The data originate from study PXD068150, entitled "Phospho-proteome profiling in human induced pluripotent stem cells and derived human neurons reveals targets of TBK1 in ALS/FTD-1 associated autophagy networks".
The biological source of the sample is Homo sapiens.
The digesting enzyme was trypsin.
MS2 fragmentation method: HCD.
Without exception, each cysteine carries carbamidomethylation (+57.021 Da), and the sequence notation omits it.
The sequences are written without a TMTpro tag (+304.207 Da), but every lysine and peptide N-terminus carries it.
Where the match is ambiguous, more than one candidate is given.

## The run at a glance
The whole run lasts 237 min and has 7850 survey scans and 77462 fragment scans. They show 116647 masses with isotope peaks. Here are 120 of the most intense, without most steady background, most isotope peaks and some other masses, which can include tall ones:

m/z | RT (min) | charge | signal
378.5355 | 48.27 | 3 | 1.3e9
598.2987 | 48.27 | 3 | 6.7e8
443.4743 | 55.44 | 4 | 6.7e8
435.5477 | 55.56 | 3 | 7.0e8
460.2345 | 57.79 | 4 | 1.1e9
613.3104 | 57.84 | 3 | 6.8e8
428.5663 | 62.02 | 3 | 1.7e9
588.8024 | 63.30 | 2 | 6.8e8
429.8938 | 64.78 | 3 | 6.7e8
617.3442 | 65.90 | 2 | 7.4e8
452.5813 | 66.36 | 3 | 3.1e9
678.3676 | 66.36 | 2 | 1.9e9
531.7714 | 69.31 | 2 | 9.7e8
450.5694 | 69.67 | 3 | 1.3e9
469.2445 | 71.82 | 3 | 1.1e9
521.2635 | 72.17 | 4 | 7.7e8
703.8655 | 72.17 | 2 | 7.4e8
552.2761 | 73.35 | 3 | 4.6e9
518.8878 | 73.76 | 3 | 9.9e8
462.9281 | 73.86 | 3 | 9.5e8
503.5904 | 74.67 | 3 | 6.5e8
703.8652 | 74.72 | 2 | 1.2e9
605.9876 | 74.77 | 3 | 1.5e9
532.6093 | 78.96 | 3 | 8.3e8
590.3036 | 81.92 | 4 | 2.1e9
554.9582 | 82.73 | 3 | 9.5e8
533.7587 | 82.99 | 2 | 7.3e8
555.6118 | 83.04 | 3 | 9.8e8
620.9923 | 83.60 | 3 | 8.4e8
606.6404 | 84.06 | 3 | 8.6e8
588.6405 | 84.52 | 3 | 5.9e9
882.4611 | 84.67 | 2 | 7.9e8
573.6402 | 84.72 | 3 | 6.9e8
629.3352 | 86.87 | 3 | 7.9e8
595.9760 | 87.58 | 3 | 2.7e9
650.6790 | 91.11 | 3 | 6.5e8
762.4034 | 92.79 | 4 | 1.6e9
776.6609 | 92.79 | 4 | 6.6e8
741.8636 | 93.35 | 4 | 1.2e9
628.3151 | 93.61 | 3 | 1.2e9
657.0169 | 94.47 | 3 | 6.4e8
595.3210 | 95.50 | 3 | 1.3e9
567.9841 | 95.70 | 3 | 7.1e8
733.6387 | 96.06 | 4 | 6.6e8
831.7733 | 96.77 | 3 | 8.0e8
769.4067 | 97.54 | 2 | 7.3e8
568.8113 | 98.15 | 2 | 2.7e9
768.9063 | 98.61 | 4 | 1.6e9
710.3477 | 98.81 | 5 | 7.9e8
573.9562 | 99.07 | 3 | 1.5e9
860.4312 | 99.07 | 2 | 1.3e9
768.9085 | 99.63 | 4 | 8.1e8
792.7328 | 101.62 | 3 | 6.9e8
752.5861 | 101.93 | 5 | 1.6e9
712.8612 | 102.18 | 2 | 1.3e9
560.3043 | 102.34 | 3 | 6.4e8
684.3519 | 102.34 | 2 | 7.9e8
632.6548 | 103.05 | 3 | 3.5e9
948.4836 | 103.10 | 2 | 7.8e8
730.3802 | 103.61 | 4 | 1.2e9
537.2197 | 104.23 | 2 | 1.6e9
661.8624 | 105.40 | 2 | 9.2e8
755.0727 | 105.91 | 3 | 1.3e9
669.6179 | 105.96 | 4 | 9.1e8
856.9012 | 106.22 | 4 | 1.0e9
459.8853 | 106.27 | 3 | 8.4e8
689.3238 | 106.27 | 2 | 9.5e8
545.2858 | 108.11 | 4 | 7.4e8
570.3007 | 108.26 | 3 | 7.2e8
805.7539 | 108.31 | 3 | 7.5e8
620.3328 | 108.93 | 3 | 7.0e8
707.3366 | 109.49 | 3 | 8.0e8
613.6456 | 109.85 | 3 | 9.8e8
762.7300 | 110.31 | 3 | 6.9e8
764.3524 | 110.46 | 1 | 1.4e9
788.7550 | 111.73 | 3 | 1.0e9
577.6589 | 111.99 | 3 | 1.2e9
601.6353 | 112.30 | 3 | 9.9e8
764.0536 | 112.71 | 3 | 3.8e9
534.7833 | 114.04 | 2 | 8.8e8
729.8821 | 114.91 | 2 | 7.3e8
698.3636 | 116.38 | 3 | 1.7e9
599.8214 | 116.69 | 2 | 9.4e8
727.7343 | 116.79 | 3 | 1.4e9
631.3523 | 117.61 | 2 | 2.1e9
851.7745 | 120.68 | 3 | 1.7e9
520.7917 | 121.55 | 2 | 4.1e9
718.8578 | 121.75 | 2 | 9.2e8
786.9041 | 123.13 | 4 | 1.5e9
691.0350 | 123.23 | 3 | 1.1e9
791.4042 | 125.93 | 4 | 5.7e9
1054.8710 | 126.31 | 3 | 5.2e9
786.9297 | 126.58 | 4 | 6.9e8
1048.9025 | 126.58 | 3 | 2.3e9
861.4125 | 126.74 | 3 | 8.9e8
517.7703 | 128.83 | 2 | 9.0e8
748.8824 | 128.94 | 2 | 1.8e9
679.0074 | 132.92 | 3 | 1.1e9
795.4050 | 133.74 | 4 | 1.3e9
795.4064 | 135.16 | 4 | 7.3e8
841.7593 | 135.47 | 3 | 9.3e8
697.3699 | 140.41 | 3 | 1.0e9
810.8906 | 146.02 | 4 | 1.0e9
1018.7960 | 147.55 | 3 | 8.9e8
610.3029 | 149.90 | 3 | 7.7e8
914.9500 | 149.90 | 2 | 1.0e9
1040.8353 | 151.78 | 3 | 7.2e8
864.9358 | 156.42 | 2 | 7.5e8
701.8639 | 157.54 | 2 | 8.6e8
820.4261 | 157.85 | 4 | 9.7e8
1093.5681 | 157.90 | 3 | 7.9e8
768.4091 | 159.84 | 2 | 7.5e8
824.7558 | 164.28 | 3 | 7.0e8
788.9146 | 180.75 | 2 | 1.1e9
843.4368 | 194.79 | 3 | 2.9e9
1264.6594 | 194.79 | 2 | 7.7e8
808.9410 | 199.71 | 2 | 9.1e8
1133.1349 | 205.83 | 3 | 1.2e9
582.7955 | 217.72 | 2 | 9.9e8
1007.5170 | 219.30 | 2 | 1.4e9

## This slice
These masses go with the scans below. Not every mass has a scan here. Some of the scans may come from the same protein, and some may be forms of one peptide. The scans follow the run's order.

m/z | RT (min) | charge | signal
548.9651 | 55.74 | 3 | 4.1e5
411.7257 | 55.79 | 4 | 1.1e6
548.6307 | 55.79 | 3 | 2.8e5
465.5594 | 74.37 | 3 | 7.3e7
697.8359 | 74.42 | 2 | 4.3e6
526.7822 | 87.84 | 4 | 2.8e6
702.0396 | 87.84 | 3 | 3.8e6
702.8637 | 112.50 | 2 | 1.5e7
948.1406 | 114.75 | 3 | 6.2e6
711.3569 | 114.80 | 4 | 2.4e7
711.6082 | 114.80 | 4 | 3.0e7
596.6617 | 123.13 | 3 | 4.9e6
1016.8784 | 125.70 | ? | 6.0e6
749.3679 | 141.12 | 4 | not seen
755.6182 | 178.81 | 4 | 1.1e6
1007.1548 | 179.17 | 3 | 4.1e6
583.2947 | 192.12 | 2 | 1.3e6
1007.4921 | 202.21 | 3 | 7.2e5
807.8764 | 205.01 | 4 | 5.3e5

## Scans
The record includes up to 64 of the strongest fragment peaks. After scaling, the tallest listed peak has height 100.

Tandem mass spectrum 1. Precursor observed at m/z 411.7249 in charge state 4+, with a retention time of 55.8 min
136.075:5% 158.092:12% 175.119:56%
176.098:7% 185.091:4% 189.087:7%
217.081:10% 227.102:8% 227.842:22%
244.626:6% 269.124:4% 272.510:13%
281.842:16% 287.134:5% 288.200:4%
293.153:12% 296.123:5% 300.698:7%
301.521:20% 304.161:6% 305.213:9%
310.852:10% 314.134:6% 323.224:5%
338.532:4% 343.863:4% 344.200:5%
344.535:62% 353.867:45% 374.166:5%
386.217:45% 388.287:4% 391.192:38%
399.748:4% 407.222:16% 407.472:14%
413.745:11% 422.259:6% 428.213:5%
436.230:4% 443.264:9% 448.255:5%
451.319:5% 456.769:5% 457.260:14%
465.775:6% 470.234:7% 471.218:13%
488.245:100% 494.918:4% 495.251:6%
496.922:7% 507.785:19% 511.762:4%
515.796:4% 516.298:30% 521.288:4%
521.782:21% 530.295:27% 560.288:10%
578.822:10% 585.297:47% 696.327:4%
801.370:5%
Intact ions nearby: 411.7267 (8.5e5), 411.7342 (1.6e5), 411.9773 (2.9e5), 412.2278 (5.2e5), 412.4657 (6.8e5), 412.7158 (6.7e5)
Peaks accounted for:
158.09 → y1-NH3
175.12 → y1
185.09 → int PS
189.09 → int ES-CO
217.08 → int ES
227.10 → int PE
244.63 → y4 2+
281.84 → b4 3+
287.13 → y2-NH3
293.15 → y5 2+
296.12 → int PES-H2O
300.70 → b2-NH3 2+
304.16 → y2
305.21 → intact tag
310.85 → b5 3+
314.13 → int PES
353.87 → b6 3+
374.17 → y3-NH3
386.22 → b7 3+
391.19 → y3
407.22 → parent-H2O 4+
407.47 → parent-NH3 4+
413.75 → b4-NH3 2+
422.26 → b4 2+
456.77 → b5-H2O 2+
457.26 → b5-NH3 2+
465.78 → b5 2+
470.23 → y4-H2O
471.22 → y4-NH3
488.25 → y4
521.29 → b6-H2O 2+
521.78 → b6-NH3 2+
530.30 → b6 2+
578.82 → b7 2+
585.30 → y5
696.33 → y6-H2O
801.37 → y7
Best candidate: RRPESEPPSER 0.99

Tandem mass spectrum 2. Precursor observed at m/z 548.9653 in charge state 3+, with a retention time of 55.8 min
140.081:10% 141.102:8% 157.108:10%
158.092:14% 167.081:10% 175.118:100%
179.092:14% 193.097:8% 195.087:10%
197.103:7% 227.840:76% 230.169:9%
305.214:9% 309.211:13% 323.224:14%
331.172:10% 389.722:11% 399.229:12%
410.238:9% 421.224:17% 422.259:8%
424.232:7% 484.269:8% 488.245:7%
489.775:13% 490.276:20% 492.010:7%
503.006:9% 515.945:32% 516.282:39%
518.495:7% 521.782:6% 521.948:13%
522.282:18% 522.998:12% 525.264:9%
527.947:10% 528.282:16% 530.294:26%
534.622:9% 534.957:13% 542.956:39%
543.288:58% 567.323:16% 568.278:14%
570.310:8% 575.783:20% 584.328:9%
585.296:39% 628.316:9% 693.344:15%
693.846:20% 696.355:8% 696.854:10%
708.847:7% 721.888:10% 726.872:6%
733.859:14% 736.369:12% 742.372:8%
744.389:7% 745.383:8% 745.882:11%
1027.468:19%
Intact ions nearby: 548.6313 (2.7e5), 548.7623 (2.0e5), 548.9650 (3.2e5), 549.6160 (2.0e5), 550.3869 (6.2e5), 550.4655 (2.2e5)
Peaks accounted for:
157.11 → y1-H2O
158.09 → y1-NH3
175.12 → y1
305.21 → intact tag
309.21 → b2 2+
422.26 → b4 2+
488.25 → y4
521.78 → b6-NH3 2+
522.28 → b6-NH3 2+ isotope
530.29 → b6 2+
542.96 → parent-NH3 3+
543.29 → parent-NH3 3+ isotope
570.31 → b7-NH3 2+
585.30 → y5
726.87 → b10-NH3 2+
1027.47 → y9
Best candidate: RRPESEPPSER isolated at M+1 0.99

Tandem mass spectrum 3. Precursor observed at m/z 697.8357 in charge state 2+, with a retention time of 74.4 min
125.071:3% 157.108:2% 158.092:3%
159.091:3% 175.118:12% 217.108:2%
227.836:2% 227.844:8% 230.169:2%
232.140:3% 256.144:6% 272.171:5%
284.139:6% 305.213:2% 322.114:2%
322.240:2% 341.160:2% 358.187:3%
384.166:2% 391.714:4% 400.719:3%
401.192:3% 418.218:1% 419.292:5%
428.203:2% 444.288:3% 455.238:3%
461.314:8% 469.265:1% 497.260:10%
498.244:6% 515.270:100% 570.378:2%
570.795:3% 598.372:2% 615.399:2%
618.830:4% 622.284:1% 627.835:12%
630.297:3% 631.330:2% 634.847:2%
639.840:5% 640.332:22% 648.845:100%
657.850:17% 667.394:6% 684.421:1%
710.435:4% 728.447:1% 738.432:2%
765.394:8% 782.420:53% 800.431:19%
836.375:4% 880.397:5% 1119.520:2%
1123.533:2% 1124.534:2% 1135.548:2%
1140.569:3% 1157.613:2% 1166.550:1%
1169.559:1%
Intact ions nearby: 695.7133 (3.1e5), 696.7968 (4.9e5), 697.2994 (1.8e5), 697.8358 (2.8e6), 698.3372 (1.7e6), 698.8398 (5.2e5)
Peaks accounted for:
157.11 → y1-H2O
158.09 → y1-NH3
159.09 → W immonium
175.12 → y1
232.14 → y2
256.14 → int PW-CO
284.14 → int PW
305.21 → intact tag
341.16 → int PWG
391.71 → b4-H3PO4 2+
401.19 → y3-NH3
418.22 → y3
461.31 → b1
497.26 → y4-H2O
498.24 → y4-NH3
515.27 → y4
570.38 → a2
598.37 → b2
630.30 → y5
648.85 → parent-H3PO4 2+
667.39 → b3-H3PO4
782.42 → b4-H3PO4
836.38 → y7-H3PO4
880.40 → b4
Best candidate: RHS(ph)DPWGR 0.99

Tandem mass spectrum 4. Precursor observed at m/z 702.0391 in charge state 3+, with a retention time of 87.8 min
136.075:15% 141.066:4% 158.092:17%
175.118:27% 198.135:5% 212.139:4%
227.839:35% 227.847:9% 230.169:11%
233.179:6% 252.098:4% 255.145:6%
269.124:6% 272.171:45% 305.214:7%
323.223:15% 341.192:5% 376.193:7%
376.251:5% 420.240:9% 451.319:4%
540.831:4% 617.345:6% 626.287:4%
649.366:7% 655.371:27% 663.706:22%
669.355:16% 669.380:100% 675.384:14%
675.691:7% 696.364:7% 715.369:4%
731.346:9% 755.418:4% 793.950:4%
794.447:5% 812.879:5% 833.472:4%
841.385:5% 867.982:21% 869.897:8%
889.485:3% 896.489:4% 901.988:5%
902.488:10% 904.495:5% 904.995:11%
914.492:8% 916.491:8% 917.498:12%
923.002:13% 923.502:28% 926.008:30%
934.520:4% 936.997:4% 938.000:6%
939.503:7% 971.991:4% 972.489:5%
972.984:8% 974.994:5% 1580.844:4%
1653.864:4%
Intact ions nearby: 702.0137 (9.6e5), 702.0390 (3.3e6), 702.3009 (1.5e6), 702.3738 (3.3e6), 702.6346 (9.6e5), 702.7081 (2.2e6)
Peaks accounted for:
158.09 → y1-NH3
175.12 → y1
255.15 → y2-NH3
272.17 → y2
305.21 → intact tag
341.19 → y3-H3PO4
420.24 → b1
540.83 → b4 2+
669.38 → parent-H3PO4 3+
696.36 → parent-NH3 3+
755.42 → b8 2+
793.95 → y11-H3PO4 2+
794.45 → y11-H3PO4 2+ isotope
833.47 → b9 2+
867.98 → b10-H3PO4 2+
Best candidate: DKVEENSVRS(ph)PR 0.99

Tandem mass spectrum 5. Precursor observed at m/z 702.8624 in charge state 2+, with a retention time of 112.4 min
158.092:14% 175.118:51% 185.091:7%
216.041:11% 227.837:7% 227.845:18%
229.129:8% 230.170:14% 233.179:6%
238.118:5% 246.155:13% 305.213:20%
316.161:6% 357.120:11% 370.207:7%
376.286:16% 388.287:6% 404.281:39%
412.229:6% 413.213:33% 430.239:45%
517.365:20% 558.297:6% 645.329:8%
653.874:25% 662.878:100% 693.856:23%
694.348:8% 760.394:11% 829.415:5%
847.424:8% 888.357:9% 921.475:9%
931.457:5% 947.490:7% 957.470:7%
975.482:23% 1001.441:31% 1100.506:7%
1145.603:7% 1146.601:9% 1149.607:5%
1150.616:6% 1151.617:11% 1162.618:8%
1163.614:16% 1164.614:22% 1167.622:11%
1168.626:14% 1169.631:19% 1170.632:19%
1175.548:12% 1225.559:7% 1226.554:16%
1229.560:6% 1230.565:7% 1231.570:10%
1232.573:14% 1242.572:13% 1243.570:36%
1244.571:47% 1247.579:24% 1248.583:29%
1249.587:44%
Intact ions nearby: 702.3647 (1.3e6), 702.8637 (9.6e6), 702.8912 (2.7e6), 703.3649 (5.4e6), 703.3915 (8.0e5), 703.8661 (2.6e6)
Peaks accounted for:
158.09 → y1-NH3
175.12 → y1
216.04 → Y(ph) immonium
229.13 → y2-NH3
246.16 → y2
305.21 → intact tag
316.16 → y3-NH3
376.29 → a1
404.28 → b1
412.23 → y4-H2O
413.21 → y4-NH3
430.24 → y4
517.37 → b2
558.30 → y5
645.33 → y6
653.87 → parent-H3PO4 2+
693.86 → parent-H2O 2+
694.35 → parent-NH3 2+
760.39 → b3
829.42 → b4-H2O
847.42 → b4
888.36 → y7
947.49 → a5
957.47 → b5-H2O
975.48 → b5
1001.44 → y8
Best candidate: VIY(ph)SQPSAR 0.99

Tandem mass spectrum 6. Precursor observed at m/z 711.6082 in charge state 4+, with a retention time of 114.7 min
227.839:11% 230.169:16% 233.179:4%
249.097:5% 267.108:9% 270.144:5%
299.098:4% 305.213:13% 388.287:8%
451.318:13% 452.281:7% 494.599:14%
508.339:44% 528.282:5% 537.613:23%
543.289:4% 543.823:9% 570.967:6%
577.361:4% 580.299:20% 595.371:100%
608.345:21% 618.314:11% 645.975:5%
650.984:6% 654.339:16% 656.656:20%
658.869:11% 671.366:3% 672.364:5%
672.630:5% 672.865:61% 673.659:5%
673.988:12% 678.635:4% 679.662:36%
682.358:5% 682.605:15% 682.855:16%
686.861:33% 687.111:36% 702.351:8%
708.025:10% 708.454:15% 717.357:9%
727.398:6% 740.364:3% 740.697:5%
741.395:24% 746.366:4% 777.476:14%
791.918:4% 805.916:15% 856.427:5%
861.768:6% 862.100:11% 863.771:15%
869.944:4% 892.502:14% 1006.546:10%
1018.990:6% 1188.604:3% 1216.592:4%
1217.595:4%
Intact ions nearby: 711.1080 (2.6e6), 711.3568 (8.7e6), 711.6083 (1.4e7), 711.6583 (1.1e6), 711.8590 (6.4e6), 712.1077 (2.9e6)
Peaks accounted for:
249.10 → int EH-H2O
267.11 → int EH
305.21 → intact tag
451.32 → y1
452.28 → b1
494.60 → b7 3+
508.34 → y2
537.61 → b8 3+
543.82 → b4 2+
577.36 → y3-H2O
580.30 → b9 3+
595.37 → y3
608.35 → b5 2+
618.31 → b10 3+
654.34 → b3
656.66 → b11 3+
672.87 → b6 2+
686.86 → parent-H3PO4 4+
687.11 → parent-H3PO4 4+ isotope
708.45 → y4
741.40 → b7 2+
777.48 → y5-H3PO4
805.92 → b8 2+
869.94 → b9 2+
892.50 → y6-H3PO4
1006.55 → y7-H3PO4
1018.99 → b12-H3PO4 2+
Best candidate: FSDKEEHEQNDS(ph)ISGK isolated at M+1 0.99

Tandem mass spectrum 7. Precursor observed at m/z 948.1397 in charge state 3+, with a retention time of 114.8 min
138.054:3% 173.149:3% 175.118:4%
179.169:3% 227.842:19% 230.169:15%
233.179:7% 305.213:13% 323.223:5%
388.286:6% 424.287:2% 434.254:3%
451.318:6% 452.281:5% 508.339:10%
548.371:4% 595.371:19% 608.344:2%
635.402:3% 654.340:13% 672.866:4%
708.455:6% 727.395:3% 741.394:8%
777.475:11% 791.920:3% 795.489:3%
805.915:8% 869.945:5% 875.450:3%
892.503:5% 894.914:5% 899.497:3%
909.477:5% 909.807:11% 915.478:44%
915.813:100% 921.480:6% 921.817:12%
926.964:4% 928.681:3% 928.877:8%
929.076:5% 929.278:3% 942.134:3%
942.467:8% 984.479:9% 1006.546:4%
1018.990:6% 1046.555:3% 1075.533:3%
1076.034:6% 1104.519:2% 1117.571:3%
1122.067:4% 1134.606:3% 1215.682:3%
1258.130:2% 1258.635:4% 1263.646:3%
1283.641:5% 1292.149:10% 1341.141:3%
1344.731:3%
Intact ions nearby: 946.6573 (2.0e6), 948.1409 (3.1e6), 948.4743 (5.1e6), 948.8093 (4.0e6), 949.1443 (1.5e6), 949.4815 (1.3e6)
Peaks accounted for:
305.21 → intact tag
424.29 → a1
451.32 → y1
452.28 → b1
508.34 → y2
595.37 → y3
608.34 → b5 2+
654.34 → b3
672.87 → b6 2+
708.46 → y4
741.39 → b7 2+
777.48 → y5-H3PO4
805.92 → b8 2+
869.95 → b9 2+
875.45 → y5
892.50 → y6-H3PO4
915.48 → parent-H3PO4 3+
915.81 → parent-H3PO4 3+ isotope
926.96 → b10 2+
942.13 → parent-H2O 3+
942.47 → parent-NH3 3+
984.48 → b11 2+
1006.55 → y7-H3PO4
1018.99 → b12-H3PO4 2+
1075.53 → b13-H3PO4 2+
1076.03 → b13-H3PO4 2+ isotope
1104.52 → y7
1134.61 → y8-H3PO4
1215.68 → b5
1263.65 → y9-H3PO4
1344.73 → b6
Best candidate: FSDKEEHEQNDS(ph)ISGK 0.99

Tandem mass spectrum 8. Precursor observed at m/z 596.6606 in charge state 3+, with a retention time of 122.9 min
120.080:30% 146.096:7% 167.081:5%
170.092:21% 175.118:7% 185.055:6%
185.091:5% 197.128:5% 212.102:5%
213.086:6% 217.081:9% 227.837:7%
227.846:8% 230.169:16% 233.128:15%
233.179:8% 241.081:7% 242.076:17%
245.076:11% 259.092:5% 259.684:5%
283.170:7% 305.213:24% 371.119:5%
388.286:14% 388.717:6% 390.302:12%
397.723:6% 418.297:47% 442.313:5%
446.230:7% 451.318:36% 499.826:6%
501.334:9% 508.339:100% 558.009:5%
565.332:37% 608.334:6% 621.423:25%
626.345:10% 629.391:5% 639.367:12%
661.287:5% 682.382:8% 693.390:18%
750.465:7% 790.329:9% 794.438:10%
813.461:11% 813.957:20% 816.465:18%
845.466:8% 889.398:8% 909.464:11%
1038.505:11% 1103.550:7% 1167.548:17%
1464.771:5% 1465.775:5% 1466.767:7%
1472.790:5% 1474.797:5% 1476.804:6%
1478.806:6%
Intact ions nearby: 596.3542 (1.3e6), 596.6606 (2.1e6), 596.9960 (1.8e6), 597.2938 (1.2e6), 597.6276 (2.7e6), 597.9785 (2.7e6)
Peaks accounted for:
217.08 → int TD
241.08 → int EE-H2O
245.08 → int DE
259.09 → int EE
305.21 → intact tag
390.30 → a1
418.30 → b1
451.32 → y1
501.33 → b2-CH4SO
508.34 → y2
565.33 → b2
621.42 → y3
629.39 → b3-CH4SO
693.39 → b3
750.47 → y4
794.44 → b4
845.47 → b5-CH4SO
909.46 → b5
1038.51 → b6
1103.55 → b7-CH4SO
1167.55 → b7
Best candidate: IM(ox)QTDEEIGK 0.99
Likely interfering peptide: YASFQVENDQER (3+), giving y1 175.12, b3 626.35, y5 661.29, y6 790.33, y7 889.40

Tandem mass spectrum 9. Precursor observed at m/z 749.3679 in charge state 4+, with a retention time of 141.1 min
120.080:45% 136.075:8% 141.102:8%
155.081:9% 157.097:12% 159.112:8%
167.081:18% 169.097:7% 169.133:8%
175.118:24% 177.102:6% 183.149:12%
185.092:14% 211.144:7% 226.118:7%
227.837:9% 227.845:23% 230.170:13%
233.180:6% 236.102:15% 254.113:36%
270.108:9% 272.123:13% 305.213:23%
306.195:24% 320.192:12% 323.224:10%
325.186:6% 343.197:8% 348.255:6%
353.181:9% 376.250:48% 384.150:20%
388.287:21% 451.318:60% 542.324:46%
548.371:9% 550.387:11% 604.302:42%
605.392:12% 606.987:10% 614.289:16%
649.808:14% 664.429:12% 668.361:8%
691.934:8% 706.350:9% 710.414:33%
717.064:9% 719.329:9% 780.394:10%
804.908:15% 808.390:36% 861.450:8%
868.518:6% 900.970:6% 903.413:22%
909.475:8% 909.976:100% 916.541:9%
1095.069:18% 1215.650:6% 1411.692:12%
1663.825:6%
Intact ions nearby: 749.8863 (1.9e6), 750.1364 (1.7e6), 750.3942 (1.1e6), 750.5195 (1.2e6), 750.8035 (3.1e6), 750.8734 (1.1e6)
Peaks accounted for: nothing assigned
Best candidate: no confident match

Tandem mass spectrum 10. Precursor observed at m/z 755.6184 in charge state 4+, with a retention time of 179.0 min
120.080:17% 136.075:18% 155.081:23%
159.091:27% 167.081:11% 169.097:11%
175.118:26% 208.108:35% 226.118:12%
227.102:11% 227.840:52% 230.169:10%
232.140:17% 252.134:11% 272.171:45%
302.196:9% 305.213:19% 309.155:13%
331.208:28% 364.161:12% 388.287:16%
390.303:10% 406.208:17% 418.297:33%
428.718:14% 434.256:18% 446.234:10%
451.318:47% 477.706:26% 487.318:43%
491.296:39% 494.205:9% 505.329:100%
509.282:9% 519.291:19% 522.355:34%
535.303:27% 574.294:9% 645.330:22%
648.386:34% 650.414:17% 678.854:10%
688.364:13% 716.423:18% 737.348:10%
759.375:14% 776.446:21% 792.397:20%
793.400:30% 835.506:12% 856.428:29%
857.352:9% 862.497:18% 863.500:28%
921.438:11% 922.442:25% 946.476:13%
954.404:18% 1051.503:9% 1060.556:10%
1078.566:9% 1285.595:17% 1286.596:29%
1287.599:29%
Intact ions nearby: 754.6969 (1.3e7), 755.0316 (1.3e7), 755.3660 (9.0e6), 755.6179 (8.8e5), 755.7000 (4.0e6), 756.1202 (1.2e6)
Peaks accounted for:
136.08 → Y immonium
159.09 → W immonium
175.12 → y1
252.13 → int PPG
272.17 → y2
305.21 → intact tag
309.16 → int PGPG
406.21 → int PPGPG
428.72 → y8-H3PO4 2+
434.26 → b1
477.71 → y8 2+
519.29 → int PPGPGI
535.30 → b2
648.39 → b3
759.38 → y7-H3PO4
776.45 → b4
856.43 → y8-H3PO4
857.35 → y7
954.40 → y8
1060.56 → b8-H2O
1078.57 → b8
Best candidate: ETIQGTGSWGPEPPGPGIPPAYSS(ph)PR 0.65 / ETIQGTGSWGPEPPGPGIPPAYS(ph)SPR 0.20
Positional isomers that this scan does not fully resolve.

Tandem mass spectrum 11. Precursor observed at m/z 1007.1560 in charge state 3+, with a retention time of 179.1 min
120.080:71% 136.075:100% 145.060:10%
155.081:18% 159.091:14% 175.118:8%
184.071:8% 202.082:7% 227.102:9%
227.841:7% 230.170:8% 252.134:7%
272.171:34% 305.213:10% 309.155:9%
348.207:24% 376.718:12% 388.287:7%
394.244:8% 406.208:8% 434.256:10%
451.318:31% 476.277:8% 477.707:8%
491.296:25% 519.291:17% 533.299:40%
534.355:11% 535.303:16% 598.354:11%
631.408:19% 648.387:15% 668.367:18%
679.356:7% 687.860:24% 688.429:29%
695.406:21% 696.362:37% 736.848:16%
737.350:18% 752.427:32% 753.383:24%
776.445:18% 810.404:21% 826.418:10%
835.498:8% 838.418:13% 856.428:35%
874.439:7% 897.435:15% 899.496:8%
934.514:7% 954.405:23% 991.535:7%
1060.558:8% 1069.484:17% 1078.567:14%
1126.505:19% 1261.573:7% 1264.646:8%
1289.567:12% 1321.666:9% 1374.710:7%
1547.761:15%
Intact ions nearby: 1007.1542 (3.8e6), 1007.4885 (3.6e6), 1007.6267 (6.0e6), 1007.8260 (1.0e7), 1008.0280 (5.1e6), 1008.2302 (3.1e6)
Peaks accounted for:
136.08 → Y immonium
159.09 → W immonium
175.12 → y1
252.13 → int PPG
272.17 → y2
305.21 → intact tag
309.16 → int PGPG
406.21 → int PPGPG
434.26 → b1
477.71 → y8 2+
519.29 → int PPGPGI
535.30 → b2
648.39 → b3
687.86 → y14-H3PO4 2+
736.85 → y14 2+
737.35 → y14 2+ isotope
776.45 → b4
856.43 → y8-H3PO4
934.51 → b6
954.41 → y8
991.54 → b7
1060.56 → b8-H2O
1078.57 → b8
1264.65 → b9
1321.67 → b10
1374.71 → y14-H3PO4
1547.76 → b12
Best candidate: ETIQGTGSWGPEPPGPGIPPAYSS(ph)PR 0.70 / ETIQGTGSWGPEPPGPGIPPAYS(ph)SPR 0.30
Positional isomers that this scan does not fully resolve.

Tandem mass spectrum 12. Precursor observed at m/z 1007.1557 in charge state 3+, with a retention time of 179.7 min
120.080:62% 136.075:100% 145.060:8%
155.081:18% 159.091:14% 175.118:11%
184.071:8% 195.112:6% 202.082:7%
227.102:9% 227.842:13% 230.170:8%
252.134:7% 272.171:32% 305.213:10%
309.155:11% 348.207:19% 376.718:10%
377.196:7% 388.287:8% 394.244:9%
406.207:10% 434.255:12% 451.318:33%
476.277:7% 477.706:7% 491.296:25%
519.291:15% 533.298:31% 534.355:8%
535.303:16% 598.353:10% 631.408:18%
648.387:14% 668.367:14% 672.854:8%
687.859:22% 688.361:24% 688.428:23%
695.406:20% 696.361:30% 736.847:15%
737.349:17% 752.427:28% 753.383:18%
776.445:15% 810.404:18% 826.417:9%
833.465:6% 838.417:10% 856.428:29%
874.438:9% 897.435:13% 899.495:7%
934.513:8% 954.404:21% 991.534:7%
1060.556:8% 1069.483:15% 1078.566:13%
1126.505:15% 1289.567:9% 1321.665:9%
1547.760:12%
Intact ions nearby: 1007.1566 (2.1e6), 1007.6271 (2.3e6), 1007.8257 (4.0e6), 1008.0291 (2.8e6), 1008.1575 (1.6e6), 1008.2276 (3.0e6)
Peaks accounted for:
136.08 → Y immonium
159.09 → W immonium
175.12 → y1
252.13 → int PPG
272.17 → y2
305.21 → intact tag
309.16 → int PGPG
406.21 → int PPGPG
434.26 → b1
477.71 → y8 2+
519.29 → int PPGPGI
535.30 → b2
648.39 → b3
687.86 → y14-H3PO4 2+
688.36 → y14-H3PO4 2+ isotope
736.85 → y14 2+
737.35 → y14 2+ isotope
776.45 → b4
833.47 → b5
856.43 → y8-H3PO4
934.51 → b6
954.40 → y8
991.53 → b7
1060.56 → b8-H2O
1078.57 → b8
1321.67 → b10
1547.76 → b12
Best candidate: ETIQGTGSWGPEPPGPGIPPAYSS(ph)PR 0.75 / ETIQGTGSWGPEPPGPGIPPAYS(ph)SPR 0.25
Positional isomers that this scan does not fully resolve.

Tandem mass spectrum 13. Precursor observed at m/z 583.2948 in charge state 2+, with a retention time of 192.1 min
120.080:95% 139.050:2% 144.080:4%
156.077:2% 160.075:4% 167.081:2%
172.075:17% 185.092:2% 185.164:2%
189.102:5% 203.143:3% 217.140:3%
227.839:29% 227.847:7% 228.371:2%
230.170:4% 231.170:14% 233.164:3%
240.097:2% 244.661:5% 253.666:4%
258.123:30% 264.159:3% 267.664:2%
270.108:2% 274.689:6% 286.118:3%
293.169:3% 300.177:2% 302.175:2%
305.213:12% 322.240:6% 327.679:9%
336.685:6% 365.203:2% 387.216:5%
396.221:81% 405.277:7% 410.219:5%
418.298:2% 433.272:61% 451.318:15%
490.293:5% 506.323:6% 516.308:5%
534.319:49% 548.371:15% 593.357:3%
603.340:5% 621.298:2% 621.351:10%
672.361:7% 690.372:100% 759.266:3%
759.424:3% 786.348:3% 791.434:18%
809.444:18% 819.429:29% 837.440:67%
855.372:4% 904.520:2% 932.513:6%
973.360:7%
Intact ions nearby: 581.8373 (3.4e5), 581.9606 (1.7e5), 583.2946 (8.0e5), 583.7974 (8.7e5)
Peaks accounted for:
120.08 → F immonium
231.17 → y2
305.21 → intact tag
405.28 → a1
433.27 → b1
506.32 → a2
516.31 → b2-H2O
534.32 → b2
593.36 → a3
603.34 → b3-H2O
621.35 → b3
690.37 → b4-H3PO4
837.44 → b5-H3PO4
Best candidate: QTSS(ph)FLV 0.45

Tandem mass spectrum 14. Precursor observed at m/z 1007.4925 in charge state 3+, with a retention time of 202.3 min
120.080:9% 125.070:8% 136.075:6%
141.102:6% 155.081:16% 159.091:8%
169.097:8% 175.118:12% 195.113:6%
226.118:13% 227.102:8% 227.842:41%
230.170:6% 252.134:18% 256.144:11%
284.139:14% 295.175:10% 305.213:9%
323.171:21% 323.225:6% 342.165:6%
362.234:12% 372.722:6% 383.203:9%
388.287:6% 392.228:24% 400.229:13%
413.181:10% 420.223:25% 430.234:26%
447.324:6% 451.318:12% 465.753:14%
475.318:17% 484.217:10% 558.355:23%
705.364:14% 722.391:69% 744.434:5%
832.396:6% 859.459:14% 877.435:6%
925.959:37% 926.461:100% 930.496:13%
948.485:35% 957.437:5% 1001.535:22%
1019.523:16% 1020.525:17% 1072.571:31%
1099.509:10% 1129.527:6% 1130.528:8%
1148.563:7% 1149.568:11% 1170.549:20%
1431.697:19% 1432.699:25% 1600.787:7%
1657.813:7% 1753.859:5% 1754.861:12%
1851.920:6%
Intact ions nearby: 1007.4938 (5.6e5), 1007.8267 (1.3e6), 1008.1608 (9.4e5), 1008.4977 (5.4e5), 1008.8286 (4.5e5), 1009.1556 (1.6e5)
Peaks accounted for:
141.10 → int AP-CO
155.08 → int PG
159.09 → W immonium
169.10 → int AP
175.12 → y1
195.11 → int PP
226.12 → int PQ
227.10 → int PE
252.13 → int PPG
256.14 → int PW-CO
284.14 → int PW
305.21 → intact tag
323.17 → int PPQ
362.23 → b1
383.20 → y3-NH3
400.23 → y3
413.18 → int PWE
420.22 → int PPQP
447.32 → a2
475.32 → b2
484.22 → int APWE
558.36 → b3-H3PO4
705.36 → y6-NH3
722.39 → y6
744.43 → b4-H3PO4
859.46 → b5-H3PO4
877.44 → y16 2+
925.96 → y17 2+
930.50 → b6-H3PO4
948.49 → y8
957.44 → b5
1001.54 → b7-H3PO4
1019.52 → y9
1020.53 → y9 isotope
1072.57 → b8-H3PO4
1099.51 → b7
1148.56 → y10
1170.55 → b8
1431.70 → y12
1432.70 → y12 isotope
1753.86 → y16
Best candidate: GLT(ph)WDAAAPPGPAPWEAPEPPQPQR 0.99

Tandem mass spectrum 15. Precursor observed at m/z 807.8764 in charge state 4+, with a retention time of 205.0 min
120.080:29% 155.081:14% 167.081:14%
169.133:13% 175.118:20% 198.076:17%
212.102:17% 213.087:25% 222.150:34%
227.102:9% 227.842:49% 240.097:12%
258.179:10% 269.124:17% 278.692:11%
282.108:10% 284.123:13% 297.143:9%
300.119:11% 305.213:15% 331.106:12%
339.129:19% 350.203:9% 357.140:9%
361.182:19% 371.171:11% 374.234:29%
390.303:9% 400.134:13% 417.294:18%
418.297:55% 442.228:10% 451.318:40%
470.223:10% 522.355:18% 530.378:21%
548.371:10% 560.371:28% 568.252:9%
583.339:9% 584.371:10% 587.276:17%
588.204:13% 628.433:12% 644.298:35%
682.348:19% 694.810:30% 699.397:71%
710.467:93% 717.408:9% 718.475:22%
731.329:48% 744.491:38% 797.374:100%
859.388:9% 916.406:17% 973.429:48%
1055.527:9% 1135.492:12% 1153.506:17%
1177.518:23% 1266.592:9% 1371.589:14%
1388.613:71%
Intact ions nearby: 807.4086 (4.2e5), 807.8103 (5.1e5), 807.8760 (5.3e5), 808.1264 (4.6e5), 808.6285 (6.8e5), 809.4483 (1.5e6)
Peaks accounted for:
120.08 → F immonium
155.08 → int GP
175.12 → y1
212.10 → int PN
213.09 → int DP
227.10 → int PE
269.12 → int PNG
282.11 → int PDS-H2O
284.12 → int GPE
300.12 → int PDS
305.21 → intact tag
357.14 → int PDSG
361.18 → y3
470.22 → int PDSGL
584.37 → b3-H3PO4
587.28 → y5
644.30 → y6
682.35 → b3
694.81 → y14 2+
699.40 → b4-H3PO4
731.33 → y7
797.37 → b4
859.39 → y8
916.41 → y9
973.43 → y10
1055.53 → b8-H3PO4
1135.49 → b8-H2O
1153.51 → b8
1177.52 → y12
1266.59 → b9
1371.59 → y14-NH3
1388.61 → y14
Best candidate: S(ph)PLDPDSGLLSCTLPNGFGGQSGPEGER 0.99

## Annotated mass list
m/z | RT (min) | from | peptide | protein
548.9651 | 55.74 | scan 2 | RRPESEPPSER isolated at M+1 | MARVELD3
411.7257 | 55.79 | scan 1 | RRPESEPPSER | MARVELD3
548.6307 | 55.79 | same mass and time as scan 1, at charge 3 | RRPESEPPSER | MARVELD3
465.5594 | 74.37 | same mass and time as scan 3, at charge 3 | RHS(ph)DPWGR | PHF3
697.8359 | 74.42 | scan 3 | RHS(ph)DPWGR | PHF3
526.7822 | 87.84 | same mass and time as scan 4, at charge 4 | DKVEENSVRS(ph)PR | PHF3
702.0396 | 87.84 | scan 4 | DKVEENSVRS(ph)PR | PHF3
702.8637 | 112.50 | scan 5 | VIY(ph)SQPSAR | F11R
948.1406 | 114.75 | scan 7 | FSDKEEHEQNDS(ph)ISGK | PHF3
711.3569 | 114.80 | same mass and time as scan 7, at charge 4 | FSDKEEHEQNDS(ph)ISGK | PHF3
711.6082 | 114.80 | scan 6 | FSDKEEHEQNDS(ph)ISGK isolated at M+1 | PHF3
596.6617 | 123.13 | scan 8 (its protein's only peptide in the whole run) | IM(ox)QTDEEIGK | DRAP1 (rests on one peptide)
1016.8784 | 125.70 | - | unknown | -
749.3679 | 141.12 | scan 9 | unknown | -
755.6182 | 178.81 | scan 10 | ETIQGTGSWGPEPPGPGIPPAYSS(ph)PR (site uncertain) | SENP3
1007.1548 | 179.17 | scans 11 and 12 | ETIQGTGSWGPEPPGPGIPPAYSS(ph)PR (site uncertain) | SENP3
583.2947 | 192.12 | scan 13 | QTSS(ph)FLV (only a guess) | F11R, if the peptide is right
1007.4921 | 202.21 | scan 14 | GLT(ph)WDAAAPPGPAPWEAPEPPQPQR | MARVELD3
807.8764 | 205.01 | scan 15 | S(ph)PLDPDSGLLSCTLPNGFGGQSGPEGER | SENP3

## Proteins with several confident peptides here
- Scans 1, 2 and 14: 2 peptides of MARVEL domain-containing protein 3 (MARVELD3, Q96A59). These scans cover residues 121-145 and 152-162 of its 401 residues.
- Scans 3, 4, 6 and 7: 3 peptides of PHD finger protein 3 (PHF3, Q92576). These scans cover residues 116-127, 288-303 and 1896-1903 of its 2039 residues.
- Scans 10, 11, 12 and 15: 2 peptides of Sentrin-specific protease 3 (SENP3, Q9H4L4). These scans cover residues 3-28 and 232-259 of its 574 residues.